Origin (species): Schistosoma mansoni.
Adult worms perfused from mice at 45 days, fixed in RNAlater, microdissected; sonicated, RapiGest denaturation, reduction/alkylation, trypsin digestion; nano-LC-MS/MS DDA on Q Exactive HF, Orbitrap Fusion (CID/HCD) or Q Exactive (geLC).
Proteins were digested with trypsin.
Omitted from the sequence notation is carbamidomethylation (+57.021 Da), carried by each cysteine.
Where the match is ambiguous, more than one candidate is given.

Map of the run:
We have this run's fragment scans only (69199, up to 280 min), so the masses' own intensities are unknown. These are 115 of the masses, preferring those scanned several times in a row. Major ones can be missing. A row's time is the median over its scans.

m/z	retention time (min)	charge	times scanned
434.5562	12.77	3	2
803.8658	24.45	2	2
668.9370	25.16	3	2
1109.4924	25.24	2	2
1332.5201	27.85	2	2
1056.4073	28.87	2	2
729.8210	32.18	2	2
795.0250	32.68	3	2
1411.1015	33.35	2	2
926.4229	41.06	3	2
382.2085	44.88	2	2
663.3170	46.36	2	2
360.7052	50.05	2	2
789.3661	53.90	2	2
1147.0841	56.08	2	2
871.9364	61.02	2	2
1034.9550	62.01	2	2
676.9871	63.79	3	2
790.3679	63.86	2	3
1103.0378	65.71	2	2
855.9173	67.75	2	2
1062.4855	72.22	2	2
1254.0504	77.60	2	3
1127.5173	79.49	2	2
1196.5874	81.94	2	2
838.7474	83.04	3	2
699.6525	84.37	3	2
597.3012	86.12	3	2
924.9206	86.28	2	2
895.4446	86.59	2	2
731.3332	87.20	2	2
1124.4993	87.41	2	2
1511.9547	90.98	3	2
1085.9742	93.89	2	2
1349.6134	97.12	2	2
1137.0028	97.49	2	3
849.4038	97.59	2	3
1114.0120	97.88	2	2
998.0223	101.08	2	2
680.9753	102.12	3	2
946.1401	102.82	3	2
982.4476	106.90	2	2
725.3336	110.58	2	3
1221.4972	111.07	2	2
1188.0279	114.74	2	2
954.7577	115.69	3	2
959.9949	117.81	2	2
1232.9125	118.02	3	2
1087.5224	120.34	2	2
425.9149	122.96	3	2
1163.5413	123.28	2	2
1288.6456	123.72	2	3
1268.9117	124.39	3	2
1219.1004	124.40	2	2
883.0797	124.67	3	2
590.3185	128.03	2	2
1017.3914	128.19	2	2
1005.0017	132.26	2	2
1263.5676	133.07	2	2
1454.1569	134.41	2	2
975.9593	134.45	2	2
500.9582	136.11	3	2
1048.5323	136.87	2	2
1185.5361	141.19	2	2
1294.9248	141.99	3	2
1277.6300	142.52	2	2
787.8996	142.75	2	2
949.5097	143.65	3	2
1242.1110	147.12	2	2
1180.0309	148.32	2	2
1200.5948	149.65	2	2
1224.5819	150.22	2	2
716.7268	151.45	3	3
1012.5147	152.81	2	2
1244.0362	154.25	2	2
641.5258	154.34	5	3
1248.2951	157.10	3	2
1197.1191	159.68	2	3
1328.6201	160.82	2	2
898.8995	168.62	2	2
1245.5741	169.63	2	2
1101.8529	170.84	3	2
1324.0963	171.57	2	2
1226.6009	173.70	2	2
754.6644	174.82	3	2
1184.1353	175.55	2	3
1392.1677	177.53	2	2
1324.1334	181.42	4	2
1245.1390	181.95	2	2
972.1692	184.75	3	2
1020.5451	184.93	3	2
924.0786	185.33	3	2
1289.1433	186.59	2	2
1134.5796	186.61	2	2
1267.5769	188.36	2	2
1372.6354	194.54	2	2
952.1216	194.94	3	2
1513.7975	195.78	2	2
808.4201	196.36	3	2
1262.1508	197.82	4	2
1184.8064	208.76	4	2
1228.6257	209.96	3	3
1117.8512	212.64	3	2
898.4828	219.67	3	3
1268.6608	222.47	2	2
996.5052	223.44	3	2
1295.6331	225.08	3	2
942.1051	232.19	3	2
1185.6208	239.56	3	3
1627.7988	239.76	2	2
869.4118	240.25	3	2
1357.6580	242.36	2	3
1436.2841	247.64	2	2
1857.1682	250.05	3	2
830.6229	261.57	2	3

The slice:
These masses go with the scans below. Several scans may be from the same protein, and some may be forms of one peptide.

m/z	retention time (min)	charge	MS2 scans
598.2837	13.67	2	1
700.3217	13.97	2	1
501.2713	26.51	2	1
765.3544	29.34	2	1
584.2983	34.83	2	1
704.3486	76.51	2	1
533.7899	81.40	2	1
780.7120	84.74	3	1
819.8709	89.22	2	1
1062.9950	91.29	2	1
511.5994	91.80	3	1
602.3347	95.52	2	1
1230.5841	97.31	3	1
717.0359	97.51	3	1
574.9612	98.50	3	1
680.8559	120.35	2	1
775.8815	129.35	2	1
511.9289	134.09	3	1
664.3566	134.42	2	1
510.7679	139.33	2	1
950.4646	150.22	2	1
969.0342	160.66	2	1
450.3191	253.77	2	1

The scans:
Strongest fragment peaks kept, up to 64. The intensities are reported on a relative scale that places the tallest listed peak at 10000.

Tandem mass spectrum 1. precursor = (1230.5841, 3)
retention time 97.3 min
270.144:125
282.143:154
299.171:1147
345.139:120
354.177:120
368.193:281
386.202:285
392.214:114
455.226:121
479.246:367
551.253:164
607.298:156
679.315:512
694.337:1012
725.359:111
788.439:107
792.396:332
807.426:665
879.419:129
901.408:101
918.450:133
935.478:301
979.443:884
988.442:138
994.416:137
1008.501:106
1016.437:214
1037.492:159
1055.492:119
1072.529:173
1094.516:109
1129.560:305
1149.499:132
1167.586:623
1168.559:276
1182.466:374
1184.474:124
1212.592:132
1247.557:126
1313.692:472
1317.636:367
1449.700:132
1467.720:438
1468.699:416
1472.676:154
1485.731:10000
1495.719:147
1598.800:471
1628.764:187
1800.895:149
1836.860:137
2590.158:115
Candidates: no reliable match

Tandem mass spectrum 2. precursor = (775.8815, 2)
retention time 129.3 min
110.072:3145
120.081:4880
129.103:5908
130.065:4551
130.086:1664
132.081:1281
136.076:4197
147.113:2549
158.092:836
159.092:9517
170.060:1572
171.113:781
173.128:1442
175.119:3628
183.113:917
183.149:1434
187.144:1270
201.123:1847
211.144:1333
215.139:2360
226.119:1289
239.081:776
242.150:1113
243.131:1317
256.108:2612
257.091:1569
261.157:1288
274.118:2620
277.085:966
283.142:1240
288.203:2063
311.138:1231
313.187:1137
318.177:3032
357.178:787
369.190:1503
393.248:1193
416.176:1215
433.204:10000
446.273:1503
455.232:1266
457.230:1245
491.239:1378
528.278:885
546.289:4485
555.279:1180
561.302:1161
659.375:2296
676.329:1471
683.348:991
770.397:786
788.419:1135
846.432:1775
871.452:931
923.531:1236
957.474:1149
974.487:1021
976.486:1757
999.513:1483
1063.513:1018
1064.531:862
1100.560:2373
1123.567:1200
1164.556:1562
Candidates:
1. IENAFSMNLQDLR [80%]
Source protein: deoxyribose-phosphate aldolase (A0A3Q0KNP1), if the peptide is right
Assignments: {"y1 +R": 175.119, "y2 +L": 288.203, "y8": 976.486, "y9 +F": 1123.567, "b2 +IE": 243.131, "b3 +N": 357.178, "y1-NH3": 158.092, "y7-H2O": 871.452, "a2": 215.139, "Imm-F": 120.081}

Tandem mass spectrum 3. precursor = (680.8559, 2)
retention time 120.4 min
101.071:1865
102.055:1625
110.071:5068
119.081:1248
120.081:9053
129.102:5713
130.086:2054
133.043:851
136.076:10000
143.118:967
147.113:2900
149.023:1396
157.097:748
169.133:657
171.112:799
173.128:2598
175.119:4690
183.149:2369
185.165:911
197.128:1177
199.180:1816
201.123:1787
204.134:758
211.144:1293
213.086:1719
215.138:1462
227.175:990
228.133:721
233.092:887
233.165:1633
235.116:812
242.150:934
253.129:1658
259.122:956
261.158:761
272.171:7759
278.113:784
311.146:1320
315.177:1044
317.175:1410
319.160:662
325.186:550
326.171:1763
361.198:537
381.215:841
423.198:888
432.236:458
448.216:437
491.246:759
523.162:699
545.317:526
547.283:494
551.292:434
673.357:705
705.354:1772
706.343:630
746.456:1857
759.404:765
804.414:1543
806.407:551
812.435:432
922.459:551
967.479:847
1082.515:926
Candidates:
1. LPDLYASITDPR [99%]
Source protein: Exportin-2 (A0A3Q0KLC3)
Assignments: {"y1 +R": 175.119, "y2 +P": 272.171, "y7": 759.404, "y8 +Y": 922.459, "b2 +LP": 211.144, "b3 +D": 326.171, "b6 +LYA": 673.357, "a2": 183.149, "Imm-Y": 136.076}

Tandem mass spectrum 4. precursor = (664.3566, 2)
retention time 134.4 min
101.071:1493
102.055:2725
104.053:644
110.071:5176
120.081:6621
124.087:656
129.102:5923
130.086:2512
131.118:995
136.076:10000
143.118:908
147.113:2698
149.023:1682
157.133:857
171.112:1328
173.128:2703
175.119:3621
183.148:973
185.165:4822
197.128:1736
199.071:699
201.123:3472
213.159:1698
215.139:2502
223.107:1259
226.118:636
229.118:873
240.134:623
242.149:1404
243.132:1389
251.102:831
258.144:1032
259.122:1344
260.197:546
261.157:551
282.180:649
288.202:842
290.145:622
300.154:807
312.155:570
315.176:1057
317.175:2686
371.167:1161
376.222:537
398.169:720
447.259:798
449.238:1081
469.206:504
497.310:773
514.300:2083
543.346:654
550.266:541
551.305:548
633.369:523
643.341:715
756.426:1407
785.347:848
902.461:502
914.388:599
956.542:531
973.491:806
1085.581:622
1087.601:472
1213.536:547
Candidates:
1. ELESLLEPLER [99%]
Source protein: Nuclear pore glycoprotein P62, putative (G4LWN8)
Assignments: {"y1 +R": 175.119, "y4 +PLE": 514.300, "y5 +E": 643.341, "y6 +L": 756.426, "y8 +SL": 956.542, "y9 +E": 1085.581, "b2 +EL": 243.132, "a1": 102.055, "a2": 215.139}

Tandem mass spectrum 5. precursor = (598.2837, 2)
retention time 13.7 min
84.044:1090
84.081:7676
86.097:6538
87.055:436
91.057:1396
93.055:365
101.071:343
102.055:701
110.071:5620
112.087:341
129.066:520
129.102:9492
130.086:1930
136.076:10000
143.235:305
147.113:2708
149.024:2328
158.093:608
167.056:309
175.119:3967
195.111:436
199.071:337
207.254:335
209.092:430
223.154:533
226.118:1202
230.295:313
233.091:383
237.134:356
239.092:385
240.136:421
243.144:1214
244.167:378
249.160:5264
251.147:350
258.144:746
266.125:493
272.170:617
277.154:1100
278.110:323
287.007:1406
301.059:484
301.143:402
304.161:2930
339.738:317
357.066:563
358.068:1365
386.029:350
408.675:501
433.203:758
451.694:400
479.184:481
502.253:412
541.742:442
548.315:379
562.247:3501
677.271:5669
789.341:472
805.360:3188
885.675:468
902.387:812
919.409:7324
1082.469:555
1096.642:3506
Candidates:
1. LYNKDEEER [99%]
Source protein: Eukaryotic translation initiation factor 3 subunit B (A0A3Q0KGE3)
Assignments: {"y1 +R": 175.119, "y2 +E": 304.161, "y3 +E": 433.203, "y4 +E": 562.247, "y5 +D": 677.271, "y6 +K": 805.360, "y7 +N": 919.409, "y8 +Y": 1082.469, "y8++": 541.742, "b2 +LY": 277.154, "y1-NH3": 158.093, "y7-NH3": 902.387, "y7-NH3++": 451.694, "b4-H2O++": 251.147, "a2": 249.160, "internal NK": 243.144, "Imm-E-H2O": 84.044, "Imm-K-NH3": 84.081, "Imm-L/I": 86.097, "Imm-N": 87.055, "Imm-E": 102.055, "Imm-R-NH3": 112.087, "Imm-Y": 136.076}

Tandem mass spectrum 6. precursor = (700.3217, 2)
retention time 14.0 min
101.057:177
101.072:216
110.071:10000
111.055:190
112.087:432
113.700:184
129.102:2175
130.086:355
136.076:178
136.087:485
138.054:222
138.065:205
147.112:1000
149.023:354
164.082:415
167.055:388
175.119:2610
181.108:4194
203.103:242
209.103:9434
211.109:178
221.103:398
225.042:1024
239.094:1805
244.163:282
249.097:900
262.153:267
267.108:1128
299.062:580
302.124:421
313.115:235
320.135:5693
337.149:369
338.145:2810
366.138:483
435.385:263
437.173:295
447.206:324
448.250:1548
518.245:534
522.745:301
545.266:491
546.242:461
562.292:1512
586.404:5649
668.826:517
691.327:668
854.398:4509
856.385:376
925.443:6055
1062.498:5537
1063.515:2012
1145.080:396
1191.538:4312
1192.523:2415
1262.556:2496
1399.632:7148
Candidates:
1. HAEHAYENSVSR [99%]
Source protein: Transformer-2-related (G4VMJ2)
Assignments: {"y1 +R": 175.119, "y2 +S": 262.153, "y4 +SV": 448.250, "y5 +N": 562.292, "y6 +E": 691.327, "y7 +Y": 854.398, "y8 +A": 925.443, "y9 +H": 1062.498, "y10 +E": 1191.538, "y11 +A": 1262.556, "b2 +HA": 209.103, "b3 +E": 338.145, "b5 +HA": 546.242, "y5-NH3": 545.266, "y9-H2O++": 522.745, "b3-H2O": 320.135, "a2": 181.108, "a5": 518.245, "precursor": 1399.632, "internal EH-H2O": 249.097, "internal EH": 267.108, "Imm-H": 110.071, "Imm-R-NH3": 112.087, "Imm-Y": 136.076}

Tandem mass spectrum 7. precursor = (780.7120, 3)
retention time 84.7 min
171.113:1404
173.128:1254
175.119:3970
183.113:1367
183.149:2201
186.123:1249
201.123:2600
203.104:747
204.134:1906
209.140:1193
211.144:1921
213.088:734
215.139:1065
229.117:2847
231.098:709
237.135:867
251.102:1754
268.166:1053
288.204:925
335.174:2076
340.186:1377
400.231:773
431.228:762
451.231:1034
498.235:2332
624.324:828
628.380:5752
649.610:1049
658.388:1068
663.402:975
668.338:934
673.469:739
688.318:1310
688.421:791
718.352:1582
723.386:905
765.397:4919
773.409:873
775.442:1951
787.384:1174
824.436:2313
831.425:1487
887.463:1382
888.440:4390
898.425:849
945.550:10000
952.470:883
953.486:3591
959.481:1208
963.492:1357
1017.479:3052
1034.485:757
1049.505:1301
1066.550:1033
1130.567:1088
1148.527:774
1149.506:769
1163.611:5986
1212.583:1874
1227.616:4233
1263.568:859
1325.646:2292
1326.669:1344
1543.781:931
Candidates:
1. IDYSYTERPHNPTPGIYMGK with an M+1 precursor [85%]
Source protein: Transformer-2-related (G4VMJ2)
Assignments: {"y2 +GK": 204.134, "y3 +M": 335.174, "y4 +Y": 498.235, "y6 +GI": 668.338, "y7 +P": 765.397, "y9 +PT": 963.492, "b2 +ID": 229.117, "y2-H2O": 186.123, "a2": 201.123}

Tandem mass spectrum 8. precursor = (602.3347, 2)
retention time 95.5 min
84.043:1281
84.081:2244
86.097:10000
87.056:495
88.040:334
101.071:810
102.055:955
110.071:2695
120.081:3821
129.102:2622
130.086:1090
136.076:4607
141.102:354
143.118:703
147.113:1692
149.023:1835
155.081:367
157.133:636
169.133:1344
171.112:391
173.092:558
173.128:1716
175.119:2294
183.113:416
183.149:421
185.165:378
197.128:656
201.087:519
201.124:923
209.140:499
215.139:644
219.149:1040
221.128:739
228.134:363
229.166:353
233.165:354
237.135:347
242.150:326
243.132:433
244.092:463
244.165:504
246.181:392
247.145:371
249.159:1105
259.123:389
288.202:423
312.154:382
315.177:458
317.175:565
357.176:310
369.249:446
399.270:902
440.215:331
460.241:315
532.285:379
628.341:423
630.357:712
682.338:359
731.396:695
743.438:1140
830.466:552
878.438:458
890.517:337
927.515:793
Candidates:
1. LYPVDQLEVK [99%]
Source protein: Eukaryotic translation initiation factor 3 subunit B (A0A3Q0KGE3)
Assignments: {"y1 +K": 147.113, "y2 +V": 246.181, "y6": 731.396, "y7 +V": 830.466, "y8 +P": 927.515, "y1-H2O": 129.102, "y1-NH3": 130.086, "a2": 249.159, "internal PVD": 312.154, "internal DQL": 357.176, "internal PVDQ": 440.215, "internal PVDQLE": 682.338, "Imm-K-NH3": 84.081, "Imm-L/I": 86.097, "Imm-D": 88.040, "Imm-Q": 101.071, "Imm-E": 102.055, "Imm-Y": 136.076}

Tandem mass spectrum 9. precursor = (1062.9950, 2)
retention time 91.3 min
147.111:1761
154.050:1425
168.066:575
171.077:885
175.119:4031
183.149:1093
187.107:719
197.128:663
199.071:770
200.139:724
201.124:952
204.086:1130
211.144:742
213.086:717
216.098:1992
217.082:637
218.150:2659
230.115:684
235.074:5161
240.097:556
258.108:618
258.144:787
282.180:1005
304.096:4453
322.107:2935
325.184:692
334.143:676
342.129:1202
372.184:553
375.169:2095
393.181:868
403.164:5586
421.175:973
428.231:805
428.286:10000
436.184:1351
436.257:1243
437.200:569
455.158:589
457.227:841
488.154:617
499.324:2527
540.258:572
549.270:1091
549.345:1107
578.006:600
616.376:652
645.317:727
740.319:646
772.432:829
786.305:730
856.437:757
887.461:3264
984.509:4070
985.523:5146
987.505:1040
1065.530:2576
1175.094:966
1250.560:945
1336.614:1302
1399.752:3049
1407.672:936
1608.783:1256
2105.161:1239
Candidates:
1. TNNNPDEIENPPQIICEK [90%]
Source protein: Ig-like domain-containing protein (A0A5K4F4X5)
Assignments: {"y1 +K": 147.111, "y3 +CE": 436.184, "y4 +I": 549.270, "y7 +PQI": 887.461, "y8 +P": 984.509, "b2 +TN": 216.098, "y2-H2O": 258.144, "y5-NH3": 645.317, "b2-NH3": 199.071}

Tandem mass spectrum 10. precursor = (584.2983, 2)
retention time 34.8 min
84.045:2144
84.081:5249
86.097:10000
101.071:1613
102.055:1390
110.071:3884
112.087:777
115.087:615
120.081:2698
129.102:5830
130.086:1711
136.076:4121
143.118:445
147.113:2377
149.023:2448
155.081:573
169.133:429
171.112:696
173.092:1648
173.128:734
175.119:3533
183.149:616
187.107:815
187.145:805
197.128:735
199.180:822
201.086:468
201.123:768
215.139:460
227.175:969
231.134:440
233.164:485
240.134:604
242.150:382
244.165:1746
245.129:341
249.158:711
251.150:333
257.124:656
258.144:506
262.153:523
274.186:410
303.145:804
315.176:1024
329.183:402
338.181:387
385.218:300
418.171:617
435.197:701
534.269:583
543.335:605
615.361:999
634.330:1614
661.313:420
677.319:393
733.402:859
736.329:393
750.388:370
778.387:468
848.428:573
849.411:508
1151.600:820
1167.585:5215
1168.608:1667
Candidates:
1. YRDVPFQSR [99%]
Source protein: Transformer-2-related (G4VMJ2)
Assignments: {"y1 +R": 175.119, "y2 +S": 262.153, "y5 +PFQ": 634.330, "y6 +V": 733.402, "y7 +D": 848.428, "b3 +YRD": 435.197, "b4 +V": 534.269, "b6 +PF": 778.387, "y2-NH3": 245.129, "b2-NH3": 303.145, "b3-NH3": 418.171, "precursor": 1167.585, "Imm-Q-NH3": 84.045, "Imm-Q": 101.071, "Imm-R-NH3": 112.087, "Imm-F": 120.081, "Imm-Y": 136.076}

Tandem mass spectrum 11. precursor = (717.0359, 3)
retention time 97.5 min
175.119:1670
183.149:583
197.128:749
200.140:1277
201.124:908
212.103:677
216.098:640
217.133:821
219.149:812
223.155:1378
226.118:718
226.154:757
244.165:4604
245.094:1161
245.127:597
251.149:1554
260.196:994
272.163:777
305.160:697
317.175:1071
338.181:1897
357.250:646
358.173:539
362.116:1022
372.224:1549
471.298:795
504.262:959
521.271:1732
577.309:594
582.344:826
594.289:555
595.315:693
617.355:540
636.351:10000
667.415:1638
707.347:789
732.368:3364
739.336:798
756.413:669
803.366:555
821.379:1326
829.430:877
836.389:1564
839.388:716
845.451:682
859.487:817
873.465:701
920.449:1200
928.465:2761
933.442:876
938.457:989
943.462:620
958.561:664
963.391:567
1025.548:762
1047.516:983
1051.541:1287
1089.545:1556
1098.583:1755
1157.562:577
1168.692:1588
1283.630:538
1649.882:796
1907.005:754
Candidates:
1. VEDHLGSTVIVDGCPVVGPAK [85%]
Source protein: Eukaryotic translation initiation factor 3 subunit B (A0A3Q0KGE3)
Assignments: {"y4": 372.224, "y5 +V": 471.298, "y7 +PV": 667.415, "b5": 594.289, "b8 +GST": 839.388, "b9 +V": 938.457, "b10 +I": 1051.541, "y2-H2O": 200.140, "b8-H2O": 821.379, "b9-H2O": 920.449, "a2": 201.124}
Likely co-fragmented peptide: FPSAVTHNEPLVNKIDEIK [z=3] - b2 245.127, y2 260.196, y5 617.355, y7 859.487, y8 958.561, y10 1168.692, y14 1649.882

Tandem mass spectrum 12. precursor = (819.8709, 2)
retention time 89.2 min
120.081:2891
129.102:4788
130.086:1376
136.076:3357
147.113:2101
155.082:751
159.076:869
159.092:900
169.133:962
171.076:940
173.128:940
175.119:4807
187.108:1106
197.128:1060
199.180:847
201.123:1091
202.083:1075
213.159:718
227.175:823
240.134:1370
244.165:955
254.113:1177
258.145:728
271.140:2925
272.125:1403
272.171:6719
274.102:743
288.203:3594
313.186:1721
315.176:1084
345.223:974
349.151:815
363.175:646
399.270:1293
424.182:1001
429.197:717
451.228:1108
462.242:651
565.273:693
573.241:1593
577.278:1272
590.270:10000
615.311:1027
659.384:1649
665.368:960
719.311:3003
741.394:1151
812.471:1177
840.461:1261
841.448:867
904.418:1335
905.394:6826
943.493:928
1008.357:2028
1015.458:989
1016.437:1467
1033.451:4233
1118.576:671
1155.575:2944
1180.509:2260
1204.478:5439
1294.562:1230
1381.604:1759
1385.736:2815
Candidates:
1. GTVSNFQWEPCGTR [99%]
Source protein: Eukaryotic translation initiation factor 3 subunit B (A0A3Q0KGE3)
Assignments: {"y1 +R": 175.119, "y5": 590.270, "y6 +E": 719.311, "y7 +W": 905.394, "y8 +Q": 1033.451, "y9 +F": 1180.509, "y10 +N": 1294.562, "y11 +S": 1381.604, "b2 +GT": 159.076, "b3 +V": 258.145, "y3-H2O": 315.176, "y5-NH3": 573.241, "b3-H2O": 240.134, "internal SNF": 349.151, "Imm-F": 120.081, "Imm-W": 159.092}
Likely co-fragmented peptide: GVNLPGAHVDLPAVSEKDKQDLR [z=3] - b3 271.140, y2 288.203, y5 659.384, y9 1118.576, y12 1385.736

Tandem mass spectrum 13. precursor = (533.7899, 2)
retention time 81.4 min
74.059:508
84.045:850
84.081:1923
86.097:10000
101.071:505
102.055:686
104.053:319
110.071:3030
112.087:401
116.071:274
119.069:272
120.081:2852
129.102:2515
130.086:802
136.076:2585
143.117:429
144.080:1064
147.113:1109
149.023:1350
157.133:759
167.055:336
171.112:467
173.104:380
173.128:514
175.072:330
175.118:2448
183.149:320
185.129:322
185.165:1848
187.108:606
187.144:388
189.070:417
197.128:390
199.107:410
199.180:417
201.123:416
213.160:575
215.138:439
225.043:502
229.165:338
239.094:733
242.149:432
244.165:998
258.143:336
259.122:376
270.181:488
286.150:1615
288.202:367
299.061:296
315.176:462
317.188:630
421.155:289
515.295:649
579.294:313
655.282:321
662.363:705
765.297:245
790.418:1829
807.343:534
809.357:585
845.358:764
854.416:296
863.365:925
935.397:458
Candidates:
1. VLGAFGLSM(ox)R [90%]
Source protein: Transformer-2-related (G4VMJ2)
Assignments: {"y1 +R": 175.118, "y5": 579.294, "y8 +GAF": 854.416, "b2 +VL": 213.160, "b3 +G": 270.181, "y5-CH4SO": 515.295, "y6-CH4SO": 662.363, "y8-CH4SO": 790.418, "a2": 185.165, "internal LGA": 242.149, "internal GLS": 258.143, "Imm-L/I": 86.097, "Imm-M": 104.053, "Imm-R-NH3": 112.087, "Imm-F": 120.081}

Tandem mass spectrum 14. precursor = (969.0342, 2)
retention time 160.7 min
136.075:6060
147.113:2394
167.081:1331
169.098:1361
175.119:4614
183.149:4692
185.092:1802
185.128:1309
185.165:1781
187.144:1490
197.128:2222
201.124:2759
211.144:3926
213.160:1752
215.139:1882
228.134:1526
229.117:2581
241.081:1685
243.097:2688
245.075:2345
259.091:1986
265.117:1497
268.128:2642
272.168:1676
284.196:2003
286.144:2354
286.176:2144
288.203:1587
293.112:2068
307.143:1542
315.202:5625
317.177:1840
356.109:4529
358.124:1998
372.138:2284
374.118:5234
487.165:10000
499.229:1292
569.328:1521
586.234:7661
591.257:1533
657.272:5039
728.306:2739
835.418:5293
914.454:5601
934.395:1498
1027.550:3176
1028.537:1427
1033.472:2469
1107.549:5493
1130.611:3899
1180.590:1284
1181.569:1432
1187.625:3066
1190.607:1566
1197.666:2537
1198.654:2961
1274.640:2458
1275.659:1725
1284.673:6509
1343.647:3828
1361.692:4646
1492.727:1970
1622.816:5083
Candidates:
1. IDIPSTLGIIGNEEGLPAK [90%]
Source protein: Actin-like protein 6, acl6 (G4LXV8)
Assignments: {"y1 +K": 147.113, "y3 +PA": 315.202, "y9": 914.454, "y10 +I": 1027.550, "y12 +GI": 1197.666, "b2 +ID": 229.117, "b15-NH3": 1492.727, "a2": 201.124}

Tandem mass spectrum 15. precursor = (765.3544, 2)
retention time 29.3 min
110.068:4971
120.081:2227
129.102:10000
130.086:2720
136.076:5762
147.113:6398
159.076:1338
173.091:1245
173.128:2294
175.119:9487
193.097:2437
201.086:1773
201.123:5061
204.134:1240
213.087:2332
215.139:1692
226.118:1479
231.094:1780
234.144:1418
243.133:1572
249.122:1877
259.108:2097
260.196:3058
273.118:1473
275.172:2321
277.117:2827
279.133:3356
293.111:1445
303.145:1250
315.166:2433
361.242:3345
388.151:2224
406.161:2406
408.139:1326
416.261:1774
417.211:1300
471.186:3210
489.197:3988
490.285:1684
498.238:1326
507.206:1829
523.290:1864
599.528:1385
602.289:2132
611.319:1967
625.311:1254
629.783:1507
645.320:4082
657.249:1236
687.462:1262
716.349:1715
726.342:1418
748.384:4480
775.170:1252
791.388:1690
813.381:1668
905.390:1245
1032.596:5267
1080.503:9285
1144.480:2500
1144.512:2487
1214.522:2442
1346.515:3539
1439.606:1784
Candidates:
1. ISGQPSM(ox)SDLAHDR [99%]
Source protein: Immunoglobulin-binding protein 1 (A0A5K4F7N6)
Assignments: {"y1 +R": 175.119, "y4 +AHD": 498.238, "y5 +L": 611.319, "y6 +D": 726.342, "y7 +S": 813.381, "y10 +PSM(ox)": 1144.512, "b2 +IS": 201.123, "y2-NH3": 273.118, "y10-CH4SO": 1080.503, "a2": 173.128, "Imm-H": 110.068}

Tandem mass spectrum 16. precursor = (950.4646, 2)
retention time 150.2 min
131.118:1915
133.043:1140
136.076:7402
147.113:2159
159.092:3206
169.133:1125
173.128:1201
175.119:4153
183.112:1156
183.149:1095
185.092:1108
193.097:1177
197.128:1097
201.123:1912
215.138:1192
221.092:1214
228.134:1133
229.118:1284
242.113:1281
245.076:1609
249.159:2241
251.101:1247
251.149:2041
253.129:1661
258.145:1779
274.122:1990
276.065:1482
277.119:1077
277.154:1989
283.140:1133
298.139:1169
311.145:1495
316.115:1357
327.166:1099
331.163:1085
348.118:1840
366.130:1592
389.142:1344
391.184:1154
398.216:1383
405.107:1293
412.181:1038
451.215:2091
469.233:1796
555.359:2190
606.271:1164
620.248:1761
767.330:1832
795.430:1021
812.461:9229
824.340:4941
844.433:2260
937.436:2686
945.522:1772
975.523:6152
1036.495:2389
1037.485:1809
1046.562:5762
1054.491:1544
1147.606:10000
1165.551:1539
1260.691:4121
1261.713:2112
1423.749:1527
Candidates:
1. LCSDYGVLFPDGVSLEK with an M+1 precursor [55%]
Source protein: Immunoglobulin-binding protein 1 (A0A5K4F7N6), if the peptide is right
Assignments: {"y1 +K": 147.113, "y8": 844.433, "y12": 1260.691, "y13 +Y": 1423.749, "b2 +LC": 274.122, "y2-H2O": 258.145, "b9-H2O": 1037.485, "Imm-C(cam)": 133.043, "Imm-Y": 136.076}

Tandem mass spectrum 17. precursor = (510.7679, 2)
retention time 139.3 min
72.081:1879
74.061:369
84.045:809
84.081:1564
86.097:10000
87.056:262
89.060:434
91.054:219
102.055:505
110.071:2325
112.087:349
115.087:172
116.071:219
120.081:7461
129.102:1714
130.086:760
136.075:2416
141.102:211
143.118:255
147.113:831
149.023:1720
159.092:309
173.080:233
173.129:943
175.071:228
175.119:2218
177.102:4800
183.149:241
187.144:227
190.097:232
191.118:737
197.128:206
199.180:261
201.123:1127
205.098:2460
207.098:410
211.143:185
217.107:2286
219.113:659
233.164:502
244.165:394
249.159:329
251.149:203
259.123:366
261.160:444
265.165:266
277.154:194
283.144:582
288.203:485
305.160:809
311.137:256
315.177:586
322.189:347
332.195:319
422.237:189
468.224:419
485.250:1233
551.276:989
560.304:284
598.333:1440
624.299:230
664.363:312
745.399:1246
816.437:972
Candidates:
1. GFAFIYFR [99%]
Source protein: Transformer-2-related (G4VMJ2)
Assignments: {"y1 +R": 175.119, "y2 +F": 322.189, "y3 +Y": 485.250, "y4 +I": 598.333, "y5 +F": 745.399, "y6 +A": 816.437, "b2 +GF": 205.098, "y2-NH3": 305.160, "y3-NH3": 468.224, "a2": 177.102, "internal FA-CO": 191.118, "internal FA": 219.113, "internal FI-CO": 233.164, "internal IY-CO": 249.159, "internal FI": 261.160, "internal IY": 277.154, "internal YF-CO": 283.144, "internal YF": 311.137, "internal AFI": 332.195, "Imm-L/I": 86.097, "Imm-R-NH3": 112.087, "Imm-F": 120.081, "Imm-Y": 136.075}

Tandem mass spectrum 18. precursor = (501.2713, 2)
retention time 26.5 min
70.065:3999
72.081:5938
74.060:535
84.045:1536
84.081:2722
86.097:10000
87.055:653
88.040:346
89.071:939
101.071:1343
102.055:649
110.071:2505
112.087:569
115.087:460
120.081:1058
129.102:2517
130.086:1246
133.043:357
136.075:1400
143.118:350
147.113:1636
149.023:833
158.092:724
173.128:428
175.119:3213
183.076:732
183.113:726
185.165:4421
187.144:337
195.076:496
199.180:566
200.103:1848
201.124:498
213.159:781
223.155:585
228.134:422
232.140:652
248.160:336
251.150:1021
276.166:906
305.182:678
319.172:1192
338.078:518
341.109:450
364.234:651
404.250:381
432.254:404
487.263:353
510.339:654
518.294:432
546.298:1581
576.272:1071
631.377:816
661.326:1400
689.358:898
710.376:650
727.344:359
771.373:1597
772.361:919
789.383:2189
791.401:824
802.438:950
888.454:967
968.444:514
Candidates:
1. LVQDNLSGR [99%]
Source protein: Transformer-2-related (G4VMJ2)
Assignments: {"y1 +R": 175.119, "y2 +G": 232.140, "y3 +S": 319.172, "y4 +L": 432.254, "y5 +N": 546.298, "y6 +D": 661.326, "y7 +Q": 789.383, "y8 +V": 888.454, "b2 +LV": 213.159, "y1-NH3": 158.092, "y7-H2O": 771.373, "y7-NH3": 772.361, "a2": 185.165, "internal LS-CO": 173.128, "internal LS-H2O": 183.113, "internal LS": 201.124, "internal VQ": 228.134, "Imm-V": 72.081, "Imm-Q-NH3": 84.045, "Imm-L/I": 86.097, "Imm-N": 87.055, "Imm-D": 88.040, "Imm-Q": 101.071, "Imm-R-NH3": 112.087}

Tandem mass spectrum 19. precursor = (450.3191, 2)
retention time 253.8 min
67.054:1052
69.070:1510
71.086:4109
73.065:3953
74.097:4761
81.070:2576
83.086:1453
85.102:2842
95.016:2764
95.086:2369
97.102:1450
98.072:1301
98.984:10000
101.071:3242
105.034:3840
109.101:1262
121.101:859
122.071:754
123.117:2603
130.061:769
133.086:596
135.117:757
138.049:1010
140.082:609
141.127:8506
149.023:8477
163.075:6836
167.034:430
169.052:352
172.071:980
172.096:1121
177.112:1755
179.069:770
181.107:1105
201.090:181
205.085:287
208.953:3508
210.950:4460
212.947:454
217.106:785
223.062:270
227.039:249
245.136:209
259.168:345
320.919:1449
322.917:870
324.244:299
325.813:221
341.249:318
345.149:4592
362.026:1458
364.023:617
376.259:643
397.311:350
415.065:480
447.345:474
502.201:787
Candidates: not identified

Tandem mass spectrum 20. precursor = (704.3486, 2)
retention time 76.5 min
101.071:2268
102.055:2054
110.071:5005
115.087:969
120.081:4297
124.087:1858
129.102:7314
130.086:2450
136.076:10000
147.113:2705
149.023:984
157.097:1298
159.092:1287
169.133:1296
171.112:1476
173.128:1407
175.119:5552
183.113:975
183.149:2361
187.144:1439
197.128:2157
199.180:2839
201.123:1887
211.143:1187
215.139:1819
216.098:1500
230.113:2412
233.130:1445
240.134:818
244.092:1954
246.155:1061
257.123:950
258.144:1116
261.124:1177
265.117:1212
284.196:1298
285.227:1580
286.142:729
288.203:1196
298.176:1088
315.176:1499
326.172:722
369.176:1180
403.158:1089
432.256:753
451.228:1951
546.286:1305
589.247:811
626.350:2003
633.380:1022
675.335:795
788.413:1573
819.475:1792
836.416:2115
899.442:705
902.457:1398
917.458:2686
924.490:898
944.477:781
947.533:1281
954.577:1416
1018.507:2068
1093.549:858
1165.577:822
Candidates:
1. NEASAVFAADAVSR [80%]
Source protein: 2-hydroxyacyl-CoA lyase 2 (A0A3Q0KBV0), if the peptide is right
Assignments: {"y1 +R": 175.119, "y4 +AVS": 432.256, "b2 +NE": 244.092, "a2": 216.098, "Imm-E": 102.055, "Imm-F": 120.081}

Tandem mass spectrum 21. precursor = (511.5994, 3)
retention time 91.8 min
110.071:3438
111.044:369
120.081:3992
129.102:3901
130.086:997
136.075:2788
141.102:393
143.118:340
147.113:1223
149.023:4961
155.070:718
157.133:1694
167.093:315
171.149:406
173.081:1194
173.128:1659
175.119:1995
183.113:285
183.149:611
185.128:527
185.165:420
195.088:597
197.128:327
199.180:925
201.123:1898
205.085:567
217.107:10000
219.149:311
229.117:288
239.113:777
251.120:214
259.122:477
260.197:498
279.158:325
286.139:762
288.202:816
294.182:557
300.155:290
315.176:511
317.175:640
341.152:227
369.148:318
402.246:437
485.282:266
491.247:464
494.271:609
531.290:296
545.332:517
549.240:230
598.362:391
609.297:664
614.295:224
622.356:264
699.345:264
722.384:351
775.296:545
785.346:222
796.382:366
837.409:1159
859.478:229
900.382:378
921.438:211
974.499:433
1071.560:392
Candidates:
1. SSGHYGGELVADVLK with an M+1 precursor [75%]
Source protein: 2-hydroxyacyl-CoA lyase 2 (A0A3Q0KBV0), if the peptide is right
Assignments: {"y1 +K": 147.113, "y2 +L": 260.197, "y5 +ADV": 545.332, "b4": 369.148, "b8": 775.296, "y1-H2O": 129.102, "y1-NH3": 130.086, "Imm-H": 110.071, "Imm-Y": 136.075}

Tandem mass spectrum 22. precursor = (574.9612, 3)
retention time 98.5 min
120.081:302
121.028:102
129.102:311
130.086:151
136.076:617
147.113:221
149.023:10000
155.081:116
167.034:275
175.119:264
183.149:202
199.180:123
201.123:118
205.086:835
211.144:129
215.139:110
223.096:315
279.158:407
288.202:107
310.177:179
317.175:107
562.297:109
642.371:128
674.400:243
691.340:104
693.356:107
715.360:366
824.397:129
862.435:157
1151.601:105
Candidates:
1. IGPIVDHEFPLDNEK [60%]
Source protein: Eukaryotic translation initiation factor 3 subunit B (A0A3Q0KGE3), if the peptide is right
Assignments: {"y1 +K": 147.113, "y6": 715.360, "y7 +F": 862.435, "y1-H2O": 129.102, "y1-NH3": 130.086, "Imm-F": 120.081}

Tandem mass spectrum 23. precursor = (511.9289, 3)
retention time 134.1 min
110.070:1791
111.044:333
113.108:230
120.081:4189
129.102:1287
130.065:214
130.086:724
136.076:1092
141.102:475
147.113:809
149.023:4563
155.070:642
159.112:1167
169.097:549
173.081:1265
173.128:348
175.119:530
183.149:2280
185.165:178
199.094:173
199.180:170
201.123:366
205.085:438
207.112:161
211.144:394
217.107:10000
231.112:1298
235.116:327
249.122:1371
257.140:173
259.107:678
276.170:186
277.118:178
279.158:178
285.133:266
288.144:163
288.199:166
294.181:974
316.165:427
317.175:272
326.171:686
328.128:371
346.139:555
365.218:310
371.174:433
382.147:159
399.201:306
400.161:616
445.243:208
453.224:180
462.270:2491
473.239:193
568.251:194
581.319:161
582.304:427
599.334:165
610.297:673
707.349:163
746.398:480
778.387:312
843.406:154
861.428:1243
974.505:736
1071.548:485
Candidates:
1. EFSVPIDFHPAFK [99%]
Source protein: Eukaryotic translation initiation factor 3 subunit B (A0A3Q0KGE3)
Assignments: {"y1 +K": 147.113, "y2 +F": 294.181, "y3 +A": 365.218, "y4 +P": 462.270, "y5 +H": 599.334, "y6 +F": 746.398, "y7 +D": 861.428, "y8 +I": 974.505, "b2 +EF": 277.118, "y1-H2O": 129.102, "y1-NH3": 130.086, "y2-H2O": 276.170, "y4-NH3": 445.243, "y5-NH3": 582.304, "b2-H2O": 259.107, "b3-H2O": 346.139, "a2": 249.122, "internal PAF": 316.165, "internal PID": 326.171, "internal DFH": 400.161, "internal FHPA": 453.224, "internal PIDF": 473.239, "internal PIDFH": 610.297, "internal PIDFHP": 707.349, "Imm-H": 110.070, "Imm-F": 120.081}

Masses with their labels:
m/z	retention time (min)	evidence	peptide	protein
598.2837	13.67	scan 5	LYNKDEEER	Eukaryotic translation initiation factor 3 subunit B (A0A3Q0KGE3)
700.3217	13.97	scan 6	HAEHAYENSVSR	Transformer-2-related (G4VMJ2)
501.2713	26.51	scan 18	LVQDNLSGR	Transformer-2-related (G4VMJ2)
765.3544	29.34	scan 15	ISGQPSM(ox)SDLAHDR	Immunoglobulin-binding protein 1 (A0A5K4F7N6)
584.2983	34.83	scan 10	YRDVPFQSR	Transformer-2-related (G4VMJ2)
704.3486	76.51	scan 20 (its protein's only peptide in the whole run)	NEASAVFAADAVSR (uncertain)	2-hydroxyacyl-CoA lyase 2 (A0A3Q0KBV0), if the peptide is right (rests on one peptide)
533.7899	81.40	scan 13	VLGAFGLSM(ox)R	Transformer-2-related (G4VMJ2)
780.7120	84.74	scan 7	IDYSYTERPHNPTPGIYMGK with an M+1 precursor	Transformer-2-related (G4VMJ2)
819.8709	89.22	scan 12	GTVSNFQWEPCGTR	Eukaryotic translation initiation factor 3 subunit B (A0A3Q0KGE3)
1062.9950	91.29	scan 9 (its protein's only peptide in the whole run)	TNNNPDEIENPPQIICEK	Ig-like domain-containing protein (A0A5K4F4X5) (rests on one peptide)
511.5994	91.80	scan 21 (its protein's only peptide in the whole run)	SSGHYGGELVADVLK with an M+1 precursor (uncertain)	2-hydroxyacyl-CoA lyase 2 (A0A3Q0KBV0), if the peptide is right (rests on one peptide)
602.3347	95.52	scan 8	LYPVDQLEVK	Eukaryotic translation initiation factor 3 subunit B (A0A3Q0KGE3)
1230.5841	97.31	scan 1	unknown	-
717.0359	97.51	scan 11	VEDHLGSTVIVDGCPVVGPAK	Eukaryotic translation initiation factor 3 subunit B (A0A3Q0KGE3)
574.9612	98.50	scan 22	IGPIVDHEFPLDNEK (uncertain)	Eukaryotic translation initiation factor 3 subunit B (A0A3Q0KGE3), if the peptide is right
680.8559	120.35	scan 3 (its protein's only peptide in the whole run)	LPDLYASITDPR	Exportin-2 (A0A3Q0KLC3) (rests on one peptide)
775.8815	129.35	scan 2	IENAFSMNLQDLR (uncertain)	deoxyribose-phosphate aldolase (A0A3Q0KNP1), if the peptide is right
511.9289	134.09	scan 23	EFSVPIDFHPAFK	Eukaryotic translation initiation factor 3 subunit B (A0A3Q0KGE3)
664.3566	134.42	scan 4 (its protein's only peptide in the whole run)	ELESLLEPLER	Nuclear pore glycoprotein P62, putative (G4LWN8) (rests on one peptide)
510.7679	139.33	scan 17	GFAFIYFR	Transformer-2-related (G4VMJ2)
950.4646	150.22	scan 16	LCSDYGVLFPDGVSLEK with an M+1 precursor (uncertain)	Immunoglobulin-binding protein 1 (A0A5K4F7N6), if the peptide is right
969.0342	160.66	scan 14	IDIPSTLGIIGNEEGLPAK	Actin-like protein 6, acl6 (G4LXV8)
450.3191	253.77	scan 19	unknown	-

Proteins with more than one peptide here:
- Scans 5, 8, 11, 12 and 23: 5 peptides of Eukaryotic translation initiation factor 3 subunit B (A0A3Q0KGE3). These scans cover residues 25-45, 265-277, 408-431 and 625-633 of its 671 residues. Scan 22 may belong here too.
- Scans 6, 7, 10, 13, 17 and 18: 6 peptides of Transformer-2-related (G4VMJ2). These scans cover residues 23-34, 37-45, 119-128, 149-157, 160-167 and 192-211 of its 327 residues.